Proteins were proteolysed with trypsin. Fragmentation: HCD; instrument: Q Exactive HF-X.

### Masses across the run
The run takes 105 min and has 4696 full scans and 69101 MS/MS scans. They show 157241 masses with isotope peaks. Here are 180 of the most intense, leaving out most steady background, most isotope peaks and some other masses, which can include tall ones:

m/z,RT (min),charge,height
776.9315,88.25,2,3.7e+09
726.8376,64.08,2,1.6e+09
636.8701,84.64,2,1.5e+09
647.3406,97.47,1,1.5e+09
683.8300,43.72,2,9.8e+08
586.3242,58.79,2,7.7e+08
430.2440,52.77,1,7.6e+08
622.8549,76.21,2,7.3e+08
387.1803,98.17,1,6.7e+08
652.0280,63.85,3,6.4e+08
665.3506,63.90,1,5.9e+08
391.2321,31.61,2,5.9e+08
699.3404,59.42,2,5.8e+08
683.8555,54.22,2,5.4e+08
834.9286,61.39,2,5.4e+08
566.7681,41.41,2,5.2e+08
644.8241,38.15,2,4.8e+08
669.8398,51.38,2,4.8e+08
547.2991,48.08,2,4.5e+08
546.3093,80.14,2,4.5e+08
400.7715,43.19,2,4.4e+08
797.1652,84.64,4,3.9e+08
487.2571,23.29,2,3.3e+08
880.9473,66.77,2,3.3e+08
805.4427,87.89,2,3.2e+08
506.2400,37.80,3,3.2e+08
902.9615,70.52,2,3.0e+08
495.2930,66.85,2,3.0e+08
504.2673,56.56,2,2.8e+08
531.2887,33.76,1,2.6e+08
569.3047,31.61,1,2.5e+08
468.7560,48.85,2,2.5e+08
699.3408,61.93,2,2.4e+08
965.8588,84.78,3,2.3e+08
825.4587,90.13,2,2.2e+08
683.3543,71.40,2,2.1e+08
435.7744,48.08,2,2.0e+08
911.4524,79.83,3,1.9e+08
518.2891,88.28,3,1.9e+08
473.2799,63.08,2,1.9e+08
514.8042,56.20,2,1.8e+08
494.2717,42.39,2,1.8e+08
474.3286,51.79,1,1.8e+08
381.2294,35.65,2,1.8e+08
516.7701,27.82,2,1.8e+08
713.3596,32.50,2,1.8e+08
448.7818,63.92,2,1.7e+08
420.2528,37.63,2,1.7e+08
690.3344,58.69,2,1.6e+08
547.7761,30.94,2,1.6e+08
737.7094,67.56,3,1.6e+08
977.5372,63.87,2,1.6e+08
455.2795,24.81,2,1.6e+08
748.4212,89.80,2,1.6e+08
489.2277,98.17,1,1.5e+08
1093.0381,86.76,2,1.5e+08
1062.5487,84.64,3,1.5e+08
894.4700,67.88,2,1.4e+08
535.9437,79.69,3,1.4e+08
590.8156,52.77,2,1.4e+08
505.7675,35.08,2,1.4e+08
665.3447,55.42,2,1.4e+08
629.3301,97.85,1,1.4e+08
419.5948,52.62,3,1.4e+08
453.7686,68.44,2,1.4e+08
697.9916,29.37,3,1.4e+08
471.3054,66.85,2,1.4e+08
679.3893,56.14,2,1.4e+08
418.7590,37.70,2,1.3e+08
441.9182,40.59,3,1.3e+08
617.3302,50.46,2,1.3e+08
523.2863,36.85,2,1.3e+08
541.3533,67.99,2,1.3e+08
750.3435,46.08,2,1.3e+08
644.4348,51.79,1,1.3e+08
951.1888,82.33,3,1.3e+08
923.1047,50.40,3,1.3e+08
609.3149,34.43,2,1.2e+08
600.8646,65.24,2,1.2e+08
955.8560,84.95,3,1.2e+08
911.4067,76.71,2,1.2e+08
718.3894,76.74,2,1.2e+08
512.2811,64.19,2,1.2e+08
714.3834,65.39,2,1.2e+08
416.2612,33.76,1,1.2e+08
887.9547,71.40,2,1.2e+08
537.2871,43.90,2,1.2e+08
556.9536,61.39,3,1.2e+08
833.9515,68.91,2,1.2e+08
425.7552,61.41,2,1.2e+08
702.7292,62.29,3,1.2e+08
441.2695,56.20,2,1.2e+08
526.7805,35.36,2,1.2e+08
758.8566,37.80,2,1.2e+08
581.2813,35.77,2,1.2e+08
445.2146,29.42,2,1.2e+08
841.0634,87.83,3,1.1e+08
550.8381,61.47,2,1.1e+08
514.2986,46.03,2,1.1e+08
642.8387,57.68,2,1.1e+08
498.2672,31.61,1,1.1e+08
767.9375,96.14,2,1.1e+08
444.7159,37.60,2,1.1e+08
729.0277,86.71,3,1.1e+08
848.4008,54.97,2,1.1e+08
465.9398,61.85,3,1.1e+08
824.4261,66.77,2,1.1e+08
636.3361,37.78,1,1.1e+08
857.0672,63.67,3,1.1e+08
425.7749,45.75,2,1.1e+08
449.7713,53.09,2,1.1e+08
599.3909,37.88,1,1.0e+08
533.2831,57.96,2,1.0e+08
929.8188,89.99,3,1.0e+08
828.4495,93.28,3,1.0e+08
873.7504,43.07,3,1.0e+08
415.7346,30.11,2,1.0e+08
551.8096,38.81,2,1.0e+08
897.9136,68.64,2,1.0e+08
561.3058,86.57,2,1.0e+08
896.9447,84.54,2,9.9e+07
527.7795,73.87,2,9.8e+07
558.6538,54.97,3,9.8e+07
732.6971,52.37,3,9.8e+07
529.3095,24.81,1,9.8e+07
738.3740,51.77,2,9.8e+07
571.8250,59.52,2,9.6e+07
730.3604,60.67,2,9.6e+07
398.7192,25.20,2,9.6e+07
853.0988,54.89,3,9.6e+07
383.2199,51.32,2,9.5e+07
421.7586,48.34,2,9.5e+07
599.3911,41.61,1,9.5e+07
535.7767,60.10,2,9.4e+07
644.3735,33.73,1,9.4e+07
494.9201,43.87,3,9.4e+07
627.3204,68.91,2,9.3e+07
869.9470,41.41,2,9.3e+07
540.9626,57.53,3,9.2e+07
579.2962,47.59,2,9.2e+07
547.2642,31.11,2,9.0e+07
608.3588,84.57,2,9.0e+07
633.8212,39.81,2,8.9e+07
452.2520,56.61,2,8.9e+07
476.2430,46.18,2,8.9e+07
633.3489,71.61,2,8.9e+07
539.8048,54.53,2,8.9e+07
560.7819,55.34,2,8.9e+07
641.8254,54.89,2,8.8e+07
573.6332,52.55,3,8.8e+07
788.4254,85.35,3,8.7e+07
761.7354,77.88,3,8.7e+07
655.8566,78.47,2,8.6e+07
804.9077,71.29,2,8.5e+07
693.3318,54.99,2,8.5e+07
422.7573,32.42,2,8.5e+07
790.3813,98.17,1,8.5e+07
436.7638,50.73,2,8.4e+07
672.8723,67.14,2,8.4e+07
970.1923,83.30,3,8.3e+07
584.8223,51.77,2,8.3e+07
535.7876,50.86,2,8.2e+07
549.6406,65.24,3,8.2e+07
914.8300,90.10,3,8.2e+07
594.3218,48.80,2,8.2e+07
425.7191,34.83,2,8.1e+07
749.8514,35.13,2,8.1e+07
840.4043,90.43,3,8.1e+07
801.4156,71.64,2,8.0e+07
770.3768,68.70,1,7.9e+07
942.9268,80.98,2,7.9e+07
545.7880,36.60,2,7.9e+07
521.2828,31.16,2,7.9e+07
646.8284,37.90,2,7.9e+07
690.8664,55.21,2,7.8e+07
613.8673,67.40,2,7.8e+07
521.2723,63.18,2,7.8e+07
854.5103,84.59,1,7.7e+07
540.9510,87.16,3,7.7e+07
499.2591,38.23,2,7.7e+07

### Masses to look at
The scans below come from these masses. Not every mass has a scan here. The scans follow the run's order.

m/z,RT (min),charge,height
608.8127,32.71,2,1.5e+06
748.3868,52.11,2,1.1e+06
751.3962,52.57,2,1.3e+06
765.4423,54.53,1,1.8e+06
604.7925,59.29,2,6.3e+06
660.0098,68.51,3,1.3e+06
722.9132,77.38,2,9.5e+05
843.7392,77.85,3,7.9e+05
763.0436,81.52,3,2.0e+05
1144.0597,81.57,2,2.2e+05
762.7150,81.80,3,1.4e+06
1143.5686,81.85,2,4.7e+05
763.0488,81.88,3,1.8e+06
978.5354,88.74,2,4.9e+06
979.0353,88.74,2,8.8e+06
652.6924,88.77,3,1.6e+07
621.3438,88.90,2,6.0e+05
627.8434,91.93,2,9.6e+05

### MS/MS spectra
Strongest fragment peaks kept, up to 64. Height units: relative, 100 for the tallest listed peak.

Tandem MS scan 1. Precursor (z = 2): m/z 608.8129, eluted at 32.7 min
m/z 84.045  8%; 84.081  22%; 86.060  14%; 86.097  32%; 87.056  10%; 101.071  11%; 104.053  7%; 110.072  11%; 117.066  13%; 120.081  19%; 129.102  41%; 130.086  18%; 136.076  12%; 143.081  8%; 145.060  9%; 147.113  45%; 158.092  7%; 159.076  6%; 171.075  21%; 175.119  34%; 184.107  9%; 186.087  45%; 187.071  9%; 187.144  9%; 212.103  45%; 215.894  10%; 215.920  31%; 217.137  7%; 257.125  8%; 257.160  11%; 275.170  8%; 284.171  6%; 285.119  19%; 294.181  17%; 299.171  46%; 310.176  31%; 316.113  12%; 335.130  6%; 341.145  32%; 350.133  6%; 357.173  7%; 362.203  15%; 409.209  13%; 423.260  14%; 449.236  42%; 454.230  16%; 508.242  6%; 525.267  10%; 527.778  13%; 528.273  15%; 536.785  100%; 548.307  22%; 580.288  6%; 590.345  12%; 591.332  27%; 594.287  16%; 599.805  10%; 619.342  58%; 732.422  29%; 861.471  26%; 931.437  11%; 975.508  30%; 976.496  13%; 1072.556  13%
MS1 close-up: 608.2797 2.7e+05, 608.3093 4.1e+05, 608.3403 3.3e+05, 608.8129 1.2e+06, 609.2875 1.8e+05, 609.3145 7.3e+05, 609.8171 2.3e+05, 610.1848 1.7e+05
Call: GSPNELAVSSQK (firm)
Assignments:
147.113	y(1)
275.170	y(2)
362.203	y(3)
449.236	y(4)
548.307	y(5)
619.342	y(6)
310.176	y(6)(2+)
732.422	y(7)
861.471	y(8)
975.508	y(9)
1072.556	y(10)
536.785	y(10)(2+)
145.060	b(2)
129.102	y(1)-18
130.086	y(1)-17
257.160	y(2)-18
527.778	y(10)-18(2+)
528.273	y(10)-17(2+)
117.066	a(2)
599.805	parent-18(2+)
184.107	internal-PN-28
212.103	internal-PN
341.145	internal-PNE
454.230	internal-PNEL
525.267	internal-PNELA
84.045	imm(E-18)
84.081	imm(K-17)
86.097	imm(L/I)
87.056	imm(N)
101.071	imm(Q)

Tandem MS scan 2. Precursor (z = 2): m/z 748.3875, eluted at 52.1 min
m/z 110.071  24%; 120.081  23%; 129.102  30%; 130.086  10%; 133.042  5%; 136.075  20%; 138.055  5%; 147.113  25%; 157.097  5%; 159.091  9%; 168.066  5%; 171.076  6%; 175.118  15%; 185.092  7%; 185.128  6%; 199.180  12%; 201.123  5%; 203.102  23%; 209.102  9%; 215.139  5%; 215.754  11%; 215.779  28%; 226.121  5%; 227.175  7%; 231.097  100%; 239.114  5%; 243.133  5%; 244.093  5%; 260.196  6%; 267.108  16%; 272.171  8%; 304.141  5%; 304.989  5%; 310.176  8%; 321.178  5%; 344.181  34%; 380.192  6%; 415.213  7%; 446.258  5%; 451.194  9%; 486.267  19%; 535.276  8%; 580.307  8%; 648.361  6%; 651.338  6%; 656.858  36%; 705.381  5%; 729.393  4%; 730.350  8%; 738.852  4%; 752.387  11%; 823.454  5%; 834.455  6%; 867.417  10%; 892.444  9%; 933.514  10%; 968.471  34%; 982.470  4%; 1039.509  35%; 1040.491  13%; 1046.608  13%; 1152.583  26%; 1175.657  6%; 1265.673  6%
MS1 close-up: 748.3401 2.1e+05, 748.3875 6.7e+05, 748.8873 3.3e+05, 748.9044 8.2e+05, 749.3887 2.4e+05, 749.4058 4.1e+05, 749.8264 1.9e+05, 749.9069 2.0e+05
Call: TEILATDTAGNVYK (firm)
Assignments:
147.113	y(1)
310.176	y(2)
580.307	y(5)
651.338	y(6)
752.387	y(7)
867.417	y(8)
968.471	y(9)
1039.509	y(10)
1152.583	y(11)
1265.673	y(12)
231.097	b(2)
344.181	b(3)
129.102	y(1)-18
130.086	y(1)-17
203.102	a(2)
185.128	internal-LA
199.180	internal-IL-28
215.139	internal-EI-28
227.175	internal-IL
243.133	internal-EI
136.075	imm(Y)

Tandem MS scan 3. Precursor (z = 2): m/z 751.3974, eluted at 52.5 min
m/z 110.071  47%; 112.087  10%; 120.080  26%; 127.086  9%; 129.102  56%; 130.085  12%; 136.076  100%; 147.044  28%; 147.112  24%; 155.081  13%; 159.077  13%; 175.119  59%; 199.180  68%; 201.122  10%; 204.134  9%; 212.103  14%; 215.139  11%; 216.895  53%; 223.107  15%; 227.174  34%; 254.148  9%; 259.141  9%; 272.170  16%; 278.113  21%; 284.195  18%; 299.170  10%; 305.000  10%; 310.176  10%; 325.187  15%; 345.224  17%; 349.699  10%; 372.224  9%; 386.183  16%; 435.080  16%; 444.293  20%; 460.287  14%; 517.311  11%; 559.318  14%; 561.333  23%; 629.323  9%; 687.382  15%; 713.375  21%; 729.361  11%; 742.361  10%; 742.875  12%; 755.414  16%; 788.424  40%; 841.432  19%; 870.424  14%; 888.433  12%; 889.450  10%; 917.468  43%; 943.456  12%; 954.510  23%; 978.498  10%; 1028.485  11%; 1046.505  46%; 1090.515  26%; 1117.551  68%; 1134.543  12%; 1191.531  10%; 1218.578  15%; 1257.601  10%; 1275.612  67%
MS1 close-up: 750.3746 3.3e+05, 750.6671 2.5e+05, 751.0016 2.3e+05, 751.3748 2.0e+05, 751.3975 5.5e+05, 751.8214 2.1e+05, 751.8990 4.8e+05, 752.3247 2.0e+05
Call: ILGTAEETQDVGIR (firm)
Assignments:
175.119	y(1)
345.224	y(3)
444.293	y(4)
559.318	y(5)
687.382	y(6)
788.424	y(7)
917.468	y(8)
1046.505	y(9)
1117.551	y(10)
1218.578	y(11)
1275.612	y(12)
227.174	b(2)
284.195	b(3)
943.456	b(9)
1028.485	y(9)-18
1257.601	y(12)-18
199.180	a(2)
742.875	parent-17(2+)
159.077	internal-GT
112.087	imm(R-17)

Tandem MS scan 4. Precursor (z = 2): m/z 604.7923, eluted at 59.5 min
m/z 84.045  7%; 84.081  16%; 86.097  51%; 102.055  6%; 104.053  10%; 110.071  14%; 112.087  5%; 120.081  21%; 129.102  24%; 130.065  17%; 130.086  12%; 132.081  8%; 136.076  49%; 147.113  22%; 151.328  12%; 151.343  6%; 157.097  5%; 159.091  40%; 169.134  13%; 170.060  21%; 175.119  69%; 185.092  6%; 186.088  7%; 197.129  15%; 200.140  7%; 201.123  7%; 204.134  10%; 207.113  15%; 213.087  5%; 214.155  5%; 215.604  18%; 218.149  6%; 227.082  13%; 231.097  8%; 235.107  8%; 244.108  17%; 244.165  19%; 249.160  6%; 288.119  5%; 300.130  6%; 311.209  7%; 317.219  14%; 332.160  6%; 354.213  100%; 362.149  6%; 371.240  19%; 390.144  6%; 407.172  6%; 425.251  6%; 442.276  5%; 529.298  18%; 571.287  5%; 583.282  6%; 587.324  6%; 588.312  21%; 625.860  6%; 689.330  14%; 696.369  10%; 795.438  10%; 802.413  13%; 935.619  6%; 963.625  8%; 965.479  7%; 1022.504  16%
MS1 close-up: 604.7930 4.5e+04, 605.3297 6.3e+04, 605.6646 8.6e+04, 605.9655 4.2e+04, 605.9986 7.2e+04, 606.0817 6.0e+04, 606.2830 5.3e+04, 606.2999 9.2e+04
Call: WGYIC(+57.02)PDVAK (firm)
Assignments:
147.113	y(1)
218.149	y(2)
317.219	y(3)
529.298	y(5)
689.330	y(6)
802.413	y(7)
965.479	y(8)
1022.504	y(9)
244.108	b(2)
407.172	b(3)
129.102	y(1)-18
130.086	y(1)-17
200.140	y(2)-18
201.123	y(2)-17
84.081	imm(K-17)
86.097	imm(L/I)
136.076	imm(Y)
159.091	imm(W)

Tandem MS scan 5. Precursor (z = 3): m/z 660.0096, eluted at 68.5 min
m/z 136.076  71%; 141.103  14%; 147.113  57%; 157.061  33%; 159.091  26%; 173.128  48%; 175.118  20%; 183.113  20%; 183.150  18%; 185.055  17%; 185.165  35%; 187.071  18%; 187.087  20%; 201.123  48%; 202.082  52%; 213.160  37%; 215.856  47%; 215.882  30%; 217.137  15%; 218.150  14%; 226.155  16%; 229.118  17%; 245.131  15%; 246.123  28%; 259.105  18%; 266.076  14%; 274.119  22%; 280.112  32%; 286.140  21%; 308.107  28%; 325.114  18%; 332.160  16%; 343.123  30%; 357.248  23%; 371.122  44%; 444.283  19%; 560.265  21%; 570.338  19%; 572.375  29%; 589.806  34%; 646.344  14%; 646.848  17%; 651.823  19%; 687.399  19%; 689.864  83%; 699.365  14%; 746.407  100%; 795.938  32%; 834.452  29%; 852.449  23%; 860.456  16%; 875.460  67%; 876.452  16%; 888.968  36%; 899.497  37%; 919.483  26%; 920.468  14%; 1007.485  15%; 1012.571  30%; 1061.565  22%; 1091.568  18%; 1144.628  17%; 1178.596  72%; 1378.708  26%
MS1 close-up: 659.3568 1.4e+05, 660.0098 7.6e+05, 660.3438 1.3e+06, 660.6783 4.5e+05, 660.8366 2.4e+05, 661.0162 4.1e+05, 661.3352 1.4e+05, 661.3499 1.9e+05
Call: SNGEVLSISEQFDKSPLK (firm)
Assignments:
147.113	y(1)
357.248	y(3)
444.283	y(4)
572.375	y(5)
687.399	y(6)
1091.568	y(9)
1178.596	y(10)
589.806	y(10)(2+)
646.344	y(11)(2+)
1378.708	y(12)
689.864	y(12)(2+)
746.407	y(13)(2+)
795.938	y(14)(2+)
860.456	y(15)(2+)
888.968	y(16)(2+)
202.082	b(2)
259.105	b(3)
185.055	b(2)-17
371.122	b(4)-17
286.140	internal-GEV
646.848	y(11)(2+) iso1

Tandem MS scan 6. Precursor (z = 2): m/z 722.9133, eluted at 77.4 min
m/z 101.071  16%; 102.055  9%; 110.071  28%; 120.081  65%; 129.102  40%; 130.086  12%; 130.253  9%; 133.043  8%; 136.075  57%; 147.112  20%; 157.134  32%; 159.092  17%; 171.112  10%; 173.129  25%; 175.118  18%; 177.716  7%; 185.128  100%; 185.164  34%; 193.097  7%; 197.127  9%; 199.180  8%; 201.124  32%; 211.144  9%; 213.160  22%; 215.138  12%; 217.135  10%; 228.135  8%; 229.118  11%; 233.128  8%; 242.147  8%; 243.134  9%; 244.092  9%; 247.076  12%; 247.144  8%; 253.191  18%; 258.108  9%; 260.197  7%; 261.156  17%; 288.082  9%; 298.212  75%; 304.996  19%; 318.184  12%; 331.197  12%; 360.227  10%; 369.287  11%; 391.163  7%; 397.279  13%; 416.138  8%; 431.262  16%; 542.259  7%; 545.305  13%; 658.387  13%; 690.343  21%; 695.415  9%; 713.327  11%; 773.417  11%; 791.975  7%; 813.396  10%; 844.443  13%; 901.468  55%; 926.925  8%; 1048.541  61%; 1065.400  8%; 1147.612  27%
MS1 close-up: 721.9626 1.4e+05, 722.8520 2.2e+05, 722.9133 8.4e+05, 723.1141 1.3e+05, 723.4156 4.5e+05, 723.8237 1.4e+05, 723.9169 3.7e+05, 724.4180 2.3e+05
Call: unknown

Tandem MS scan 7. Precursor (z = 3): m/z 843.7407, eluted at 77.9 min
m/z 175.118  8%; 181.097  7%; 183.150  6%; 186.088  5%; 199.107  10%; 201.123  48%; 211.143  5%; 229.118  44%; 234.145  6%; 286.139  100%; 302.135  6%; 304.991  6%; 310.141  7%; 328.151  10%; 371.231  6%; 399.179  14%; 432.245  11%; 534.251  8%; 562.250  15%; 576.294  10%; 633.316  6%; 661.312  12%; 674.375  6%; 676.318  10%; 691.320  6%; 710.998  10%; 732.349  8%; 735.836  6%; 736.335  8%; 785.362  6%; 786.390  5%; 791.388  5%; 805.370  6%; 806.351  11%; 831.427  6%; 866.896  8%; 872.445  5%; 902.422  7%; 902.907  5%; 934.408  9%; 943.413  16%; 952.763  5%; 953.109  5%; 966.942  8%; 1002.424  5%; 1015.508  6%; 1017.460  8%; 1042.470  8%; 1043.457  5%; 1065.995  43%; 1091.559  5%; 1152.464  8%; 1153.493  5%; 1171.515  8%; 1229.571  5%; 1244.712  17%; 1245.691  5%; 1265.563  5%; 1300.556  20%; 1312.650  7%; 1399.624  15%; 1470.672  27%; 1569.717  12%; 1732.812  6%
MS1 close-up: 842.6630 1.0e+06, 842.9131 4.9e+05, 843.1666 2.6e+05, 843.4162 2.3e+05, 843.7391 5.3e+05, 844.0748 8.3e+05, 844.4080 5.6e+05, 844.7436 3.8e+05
Call: DLGLPTEAYVAVEEVHDDGSPTSK (firm)
Assignments:
234.145	y(2)
432.245	y(4)
576.294	y(6)
691.320	y(7)
806.351	y(8)
943.413	y(9)
1042.470	y(10)
1171.515	y(11)
1300.556	y(12)
1399.624	y(13)
1470.672	y(14)
735.836	y(14)(2+)
1569.717	y(15)
785.362	y(15)(2+)
1732.812	y(16)
866.896	y(16)(2+)
902.422	y(17)(2+)
966.942	y(18)(2+)
1017.460	y(19)(2+)
1065.995	y(20)(2+)
229.118	b(2)
286.139	b(3)
1153.493	y(11)-18
201.123	a(2)
181.097	internal-PT-18
183.150	internal-LP-28
199.107	internal-PT
211.143	internal-LP
302.135	internal-TEA
310.141	internal-PTE-18
328.151	internal-PTE
562.250	internal-PTEAY
661.312	internal-PTEAYV
736.335	y(14)(2+) iso1

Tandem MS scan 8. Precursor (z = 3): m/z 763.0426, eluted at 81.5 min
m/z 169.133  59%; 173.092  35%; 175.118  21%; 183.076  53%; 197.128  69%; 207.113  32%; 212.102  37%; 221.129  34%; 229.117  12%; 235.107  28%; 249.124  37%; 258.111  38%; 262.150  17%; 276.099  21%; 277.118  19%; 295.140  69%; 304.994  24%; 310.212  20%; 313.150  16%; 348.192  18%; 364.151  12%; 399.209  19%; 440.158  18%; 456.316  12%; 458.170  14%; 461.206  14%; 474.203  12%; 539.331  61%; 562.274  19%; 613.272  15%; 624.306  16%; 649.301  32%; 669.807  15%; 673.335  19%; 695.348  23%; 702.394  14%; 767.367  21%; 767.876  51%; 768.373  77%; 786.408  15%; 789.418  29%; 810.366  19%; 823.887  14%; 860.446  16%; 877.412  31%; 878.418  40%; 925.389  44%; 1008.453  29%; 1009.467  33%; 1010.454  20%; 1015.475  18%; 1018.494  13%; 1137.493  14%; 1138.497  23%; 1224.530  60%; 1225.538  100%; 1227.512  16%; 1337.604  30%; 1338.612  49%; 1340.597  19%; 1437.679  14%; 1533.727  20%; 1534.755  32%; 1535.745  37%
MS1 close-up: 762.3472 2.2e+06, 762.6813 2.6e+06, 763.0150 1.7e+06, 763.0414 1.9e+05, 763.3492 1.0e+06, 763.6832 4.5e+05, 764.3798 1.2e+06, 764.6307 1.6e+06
Call: TFVVTN(+0.98)GLITDSIDDATYNAR (good)
Assignments:
175.118	y(1)
624.306	y(5)
695.348	y(6)
810.366	y(7)
925.389	y(8)
249.124	b(2)
348.192	b(3)
221.129	a(2)

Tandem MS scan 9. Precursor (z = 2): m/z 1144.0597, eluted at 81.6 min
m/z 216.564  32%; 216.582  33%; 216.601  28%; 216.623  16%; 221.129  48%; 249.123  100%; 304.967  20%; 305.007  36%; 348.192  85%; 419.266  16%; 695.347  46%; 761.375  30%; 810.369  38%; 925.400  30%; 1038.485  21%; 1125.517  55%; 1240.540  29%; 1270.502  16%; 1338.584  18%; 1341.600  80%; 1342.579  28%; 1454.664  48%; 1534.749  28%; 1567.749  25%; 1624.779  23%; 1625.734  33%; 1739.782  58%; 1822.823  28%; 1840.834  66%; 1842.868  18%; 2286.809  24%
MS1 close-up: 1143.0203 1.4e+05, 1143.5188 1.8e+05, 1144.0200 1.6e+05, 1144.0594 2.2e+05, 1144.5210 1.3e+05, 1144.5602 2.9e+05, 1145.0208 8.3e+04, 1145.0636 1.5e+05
Same neutral mass as scan 8, in a different charge state and at about the same time. Shared peaks include scan 8's b(2), b(3), y(6), y(7) and y(8).
Call: TFVVTN(+0.98)GLITDSIDDATYNAR (good)
Assignments:
695.347	y(6)
810.369	y(7)
925.400	y(8)
1038.485	y(9)
1125.517	y(10)
1240.540	y(11)
1341.600	y(12)
1454.664	y(13)
1567.749	y(14)
1624.779	y(15)
1739.782	y(16)
1840.834	y(17)
249.123	b(2)
348.192	b(3)
1822.823	y(17)-18
221.129	a(2)

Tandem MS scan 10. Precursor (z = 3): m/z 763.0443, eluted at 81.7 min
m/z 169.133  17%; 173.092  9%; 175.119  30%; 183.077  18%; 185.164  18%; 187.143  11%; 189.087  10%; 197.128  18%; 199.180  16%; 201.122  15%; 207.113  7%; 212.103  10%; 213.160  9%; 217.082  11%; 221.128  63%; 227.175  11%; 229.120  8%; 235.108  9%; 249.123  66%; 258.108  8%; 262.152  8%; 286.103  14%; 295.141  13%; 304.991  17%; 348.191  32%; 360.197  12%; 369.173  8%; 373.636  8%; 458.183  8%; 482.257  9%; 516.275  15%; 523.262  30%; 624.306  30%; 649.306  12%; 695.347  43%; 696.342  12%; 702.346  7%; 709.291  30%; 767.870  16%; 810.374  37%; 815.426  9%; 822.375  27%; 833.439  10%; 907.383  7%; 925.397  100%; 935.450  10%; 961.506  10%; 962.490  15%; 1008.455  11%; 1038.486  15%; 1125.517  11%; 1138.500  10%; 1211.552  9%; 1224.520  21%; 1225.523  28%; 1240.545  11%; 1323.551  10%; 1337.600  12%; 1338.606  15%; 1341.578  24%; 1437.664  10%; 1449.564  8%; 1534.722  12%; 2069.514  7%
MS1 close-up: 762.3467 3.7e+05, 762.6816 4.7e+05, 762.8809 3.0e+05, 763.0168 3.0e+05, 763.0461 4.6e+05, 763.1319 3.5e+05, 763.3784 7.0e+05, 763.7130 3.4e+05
The same precursor as scan 8 and at about the same time. The peaks in common include that scan's b(2), b(3), y(1), y(5), y(6), y(7) and y(8).
Call: TFVVTN(+0.98)GLITDSIDDATYNAR (good)
Assignments:
175.119	y(1)
360.197	y(3)
523.262	y(4)
624.306	y(5)
695.347	y(6)
810.374	y(7)
925.397	y(8)
1038.486	y(9)
1125.517	y(10)
1240.545	y(11)
1341.578	y(12)
249.123	b(2)
348.191	b(3)
833.439	b(8)
907.383	y(8)-18
702.346	b(7)-18
815.426	b(8)-18
221.128	a(2)
173.092	internal-AT
189.087	internal-TN(+0.98)-28
199.180	internal-LI-28
201.122	internal-VT
217.082	internal-TN(+0.98)
227.175	internal-LI
229.120	internal-ID

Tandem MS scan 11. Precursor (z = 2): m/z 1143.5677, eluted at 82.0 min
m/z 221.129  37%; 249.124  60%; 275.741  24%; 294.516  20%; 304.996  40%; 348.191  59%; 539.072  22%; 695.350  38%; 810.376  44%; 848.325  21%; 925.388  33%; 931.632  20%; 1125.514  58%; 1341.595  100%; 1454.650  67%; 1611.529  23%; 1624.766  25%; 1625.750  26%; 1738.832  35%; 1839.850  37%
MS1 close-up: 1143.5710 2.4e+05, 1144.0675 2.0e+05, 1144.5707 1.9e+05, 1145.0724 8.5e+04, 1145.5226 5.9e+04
Against scan 9, the neutral mass is about 0.98 Da lighter. Recurring here: that scan's b(3), y(6), y(7), y(8), y(10), y(12), y(13) and y(15). Moved by the same mass: scan 9's y(16) to 1738.832, y(17) to 1839.850.
Call: TFVVTNGLITDSIDDATYNAR (firm)
Assignments:
695.350	y(6)
810.376	y(7)
925.388	y(8)
1125.514	y(10)
1341.595	y(12)
1454.650	y(13)
1624.766	y(15)
1738.832	y(16)
1839.850	y(17)
249.124	b(2)
348.191	b(3)
221.129	a(2)

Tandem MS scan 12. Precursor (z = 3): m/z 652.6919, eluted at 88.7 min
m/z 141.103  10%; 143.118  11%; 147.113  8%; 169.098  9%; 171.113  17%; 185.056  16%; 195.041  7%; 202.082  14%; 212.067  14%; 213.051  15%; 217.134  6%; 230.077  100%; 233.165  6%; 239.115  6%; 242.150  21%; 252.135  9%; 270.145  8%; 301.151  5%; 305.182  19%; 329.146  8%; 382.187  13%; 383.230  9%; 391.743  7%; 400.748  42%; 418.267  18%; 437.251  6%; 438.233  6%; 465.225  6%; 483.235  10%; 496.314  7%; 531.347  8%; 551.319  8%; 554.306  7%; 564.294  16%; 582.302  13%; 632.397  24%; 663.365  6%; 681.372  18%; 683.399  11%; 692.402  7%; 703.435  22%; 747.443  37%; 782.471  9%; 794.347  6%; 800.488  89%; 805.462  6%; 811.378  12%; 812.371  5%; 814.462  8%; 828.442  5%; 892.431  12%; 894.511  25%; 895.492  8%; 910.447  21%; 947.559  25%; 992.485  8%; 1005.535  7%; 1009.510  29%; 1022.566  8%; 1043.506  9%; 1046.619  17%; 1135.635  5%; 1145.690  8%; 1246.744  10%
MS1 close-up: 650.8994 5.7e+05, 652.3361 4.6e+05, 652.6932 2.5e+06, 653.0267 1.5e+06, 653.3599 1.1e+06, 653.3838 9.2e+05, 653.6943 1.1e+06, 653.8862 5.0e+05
Call: DNVPFHTVVFPATLLGTK (firm)
Assignments:
147.113	y(1)
305.182	y(3)
418.267	y(4)
531.347	y(5)
632.397	y(6)
703.435	y(7)
800.488	y(8)
400.748	y(8)(2+)
947.559	y(9)
1046.619	y(10)
1145.690	y(11)
1246.744	y(12)
692.402	y(13)(2+)
814.462	y(15)(2+)
230.077	b(2)
329.146	b(3)
811.378	b(7)
910.447	b(8)
1009.510	b(9)
782.471	y(8)-18
391.743	y(8)-18(2+)
683.399	y(13)-18(2+)
805.462	y(15)-18(2+)
212.067	b(2)-18
213.051	b(2)-17
794.347	b(7)-17
892.431	b(8)-18
992.485	b(9)-17
202.082	a(2)
301.151	a(3)
141.103	internal-PA-28
169.098	internal-PA
239.115	internal-HT
252.135	internal-PAT-18
270.145	internal-PAT
382.187	internal-PFH
383.230	internal-PATL
437.251	internal-HTVV
483.235	internal-PFHT
496.314	internal-PATLL
582.302	internal-PFHTV
681.372	internal-PFHTVV
Further peaks fit a co-eluting peptide: AVLQFPVIGSFK, 2+, precursor 653.38. Ions: b(2) 171.113, y(4) 438.233, y(5) 551.319, y(7) 747.443, y(8) 894.511, y(9) 1022.566

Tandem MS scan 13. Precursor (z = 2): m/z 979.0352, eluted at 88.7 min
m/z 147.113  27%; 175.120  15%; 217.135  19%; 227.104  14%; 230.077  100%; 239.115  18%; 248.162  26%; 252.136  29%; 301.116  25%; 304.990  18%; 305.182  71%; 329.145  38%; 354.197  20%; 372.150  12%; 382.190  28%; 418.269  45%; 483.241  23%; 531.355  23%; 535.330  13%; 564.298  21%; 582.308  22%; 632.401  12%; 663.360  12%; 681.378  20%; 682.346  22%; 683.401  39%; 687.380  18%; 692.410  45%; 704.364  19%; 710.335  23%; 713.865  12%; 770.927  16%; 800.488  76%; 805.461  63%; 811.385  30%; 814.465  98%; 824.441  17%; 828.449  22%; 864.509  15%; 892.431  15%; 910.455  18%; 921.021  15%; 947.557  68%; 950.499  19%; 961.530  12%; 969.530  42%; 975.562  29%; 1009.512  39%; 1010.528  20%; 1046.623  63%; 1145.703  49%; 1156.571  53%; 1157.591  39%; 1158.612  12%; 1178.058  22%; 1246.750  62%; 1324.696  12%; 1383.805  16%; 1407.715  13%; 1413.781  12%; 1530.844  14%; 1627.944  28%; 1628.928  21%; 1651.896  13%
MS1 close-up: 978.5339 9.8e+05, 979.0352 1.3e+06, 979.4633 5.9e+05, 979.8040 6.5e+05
Call: DNVPFHTVVFPATLLGTK as its M+1 isotope (firm)
Assignments:
147.113	y(1)
248.162	y(2)
305.182	y(3)
418.269	y(4)
531.355	y(5)
632.401	y(6)
800.488	y(8)
947.557	y(9)
1046.623	y(10)
1145.703	y(11)
1246.750	y(12)
1383.805	y(13)
692.410	y(13)(2+)
1530.844	y(14)
1627.944	y(15)
814.465	y(15)(2+)
921.021	y(17)(2+)
230.077	b(2)
329.145	b(3)
710.335	b(6)
811.385	b(7)
910.455	b(8)
1009.512	b(9)
1156.571	b(10)
1651.896	b(15)
683.401	y(13)-18(2+)
805.461	y(15)-18(2+)
892.431	b(8)-18
1407.715	b(13)-18
704.364	b(13)-18(2+)
969.530	parent-18(2+)
239.115	internal-HT
382.190	internal-PFH
582.308	internal-PFHTV
681.378	internal-PFHTVV

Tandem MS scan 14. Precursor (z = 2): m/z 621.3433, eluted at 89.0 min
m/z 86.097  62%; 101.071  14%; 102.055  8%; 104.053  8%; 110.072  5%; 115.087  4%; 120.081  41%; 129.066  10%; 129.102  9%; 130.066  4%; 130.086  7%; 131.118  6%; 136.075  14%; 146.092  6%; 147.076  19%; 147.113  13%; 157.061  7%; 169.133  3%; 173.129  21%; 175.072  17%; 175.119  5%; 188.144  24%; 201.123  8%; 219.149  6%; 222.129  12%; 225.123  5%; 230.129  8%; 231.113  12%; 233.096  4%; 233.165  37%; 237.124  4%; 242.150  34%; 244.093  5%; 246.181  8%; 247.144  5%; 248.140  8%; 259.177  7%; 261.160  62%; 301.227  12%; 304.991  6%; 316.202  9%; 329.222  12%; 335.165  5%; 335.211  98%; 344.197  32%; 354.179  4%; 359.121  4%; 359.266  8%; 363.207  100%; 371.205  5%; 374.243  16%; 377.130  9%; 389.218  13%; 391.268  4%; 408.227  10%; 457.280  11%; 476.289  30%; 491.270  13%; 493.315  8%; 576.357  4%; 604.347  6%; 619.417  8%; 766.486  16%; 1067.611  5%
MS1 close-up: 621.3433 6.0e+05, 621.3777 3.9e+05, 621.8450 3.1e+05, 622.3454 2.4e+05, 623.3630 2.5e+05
Call: unknown

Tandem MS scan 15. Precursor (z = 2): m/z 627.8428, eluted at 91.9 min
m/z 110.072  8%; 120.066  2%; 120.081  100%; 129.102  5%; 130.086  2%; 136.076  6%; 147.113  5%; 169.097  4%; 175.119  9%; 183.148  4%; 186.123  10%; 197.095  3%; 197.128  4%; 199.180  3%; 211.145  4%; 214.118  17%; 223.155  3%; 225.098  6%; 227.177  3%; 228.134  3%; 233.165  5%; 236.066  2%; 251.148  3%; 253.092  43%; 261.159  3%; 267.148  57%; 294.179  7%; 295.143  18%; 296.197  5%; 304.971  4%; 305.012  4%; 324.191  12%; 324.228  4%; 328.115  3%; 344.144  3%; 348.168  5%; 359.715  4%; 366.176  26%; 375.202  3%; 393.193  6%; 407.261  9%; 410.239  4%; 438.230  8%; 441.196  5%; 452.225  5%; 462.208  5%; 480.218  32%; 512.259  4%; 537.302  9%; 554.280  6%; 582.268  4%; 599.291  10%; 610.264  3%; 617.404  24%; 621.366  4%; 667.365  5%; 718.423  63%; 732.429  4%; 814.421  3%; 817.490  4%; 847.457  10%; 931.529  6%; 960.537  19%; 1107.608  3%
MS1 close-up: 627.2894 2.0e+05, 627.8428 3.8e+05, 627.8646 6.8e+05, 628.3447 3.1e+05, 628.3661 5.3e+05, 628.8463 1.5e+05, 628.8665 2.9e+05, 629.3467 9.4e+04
Call: FFLDDPILFK (firm)
Assignments:
147.113	y(1)
294.179	y(2)
407.261	y(3)
617.404	y(5)
732.429	y(6)
847.457	y(7)
960.537	y(8)
1107.608	y(9)
295.143	b(2)
129.102	y(1)-18
130.086	y(1)-17
267.148	a(2)
324.228	internal-PIL
328.115	internal-DDP
344.144	internal-LDD
441.196	internal-LDDP
120.081	imm(F)

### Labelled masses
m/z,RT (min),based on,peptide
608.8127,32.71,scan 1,GSPNELAVSSQK
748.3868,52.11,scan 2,TEILATDTAGNVYK
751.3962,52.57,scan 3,ILGTAEETQDVGIR
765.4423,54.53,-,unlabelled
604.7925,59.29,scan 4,WGYIC(+57.02)PDVAK
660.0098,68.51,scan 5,SNGEVLSISEQFDKSPLK
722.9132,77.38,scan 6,unlabelled
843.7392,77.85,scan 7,DLGLPTEAYVAVEEVHDDGSPTSK
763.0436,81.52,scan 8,TFVVTN(+0.98)GLITDSIDDATYNAR
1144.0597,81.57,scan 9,TFVVTN(+0.98)GLITDSIDDATYNAR
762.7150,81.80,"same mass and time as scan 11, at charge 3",TFVVTNGLITDSIDDATYNAR
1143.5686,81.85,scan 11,TFVVTNGLITDSIDDATYNAR
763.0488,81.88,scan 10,TFVVTN(+0.98)GLITDSIDDATYNAR
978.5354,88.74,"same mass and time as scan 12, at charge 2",DNVPFHTVVFPATLLGTK
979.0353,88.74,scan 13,DNVPFHTVVFPATLLGTK as its M+1 isotope
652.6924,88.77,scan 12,DNVPFHTVVFPATLLGTK
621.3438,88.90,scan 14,unlabelled
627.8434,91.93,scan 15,FFLDDPILFK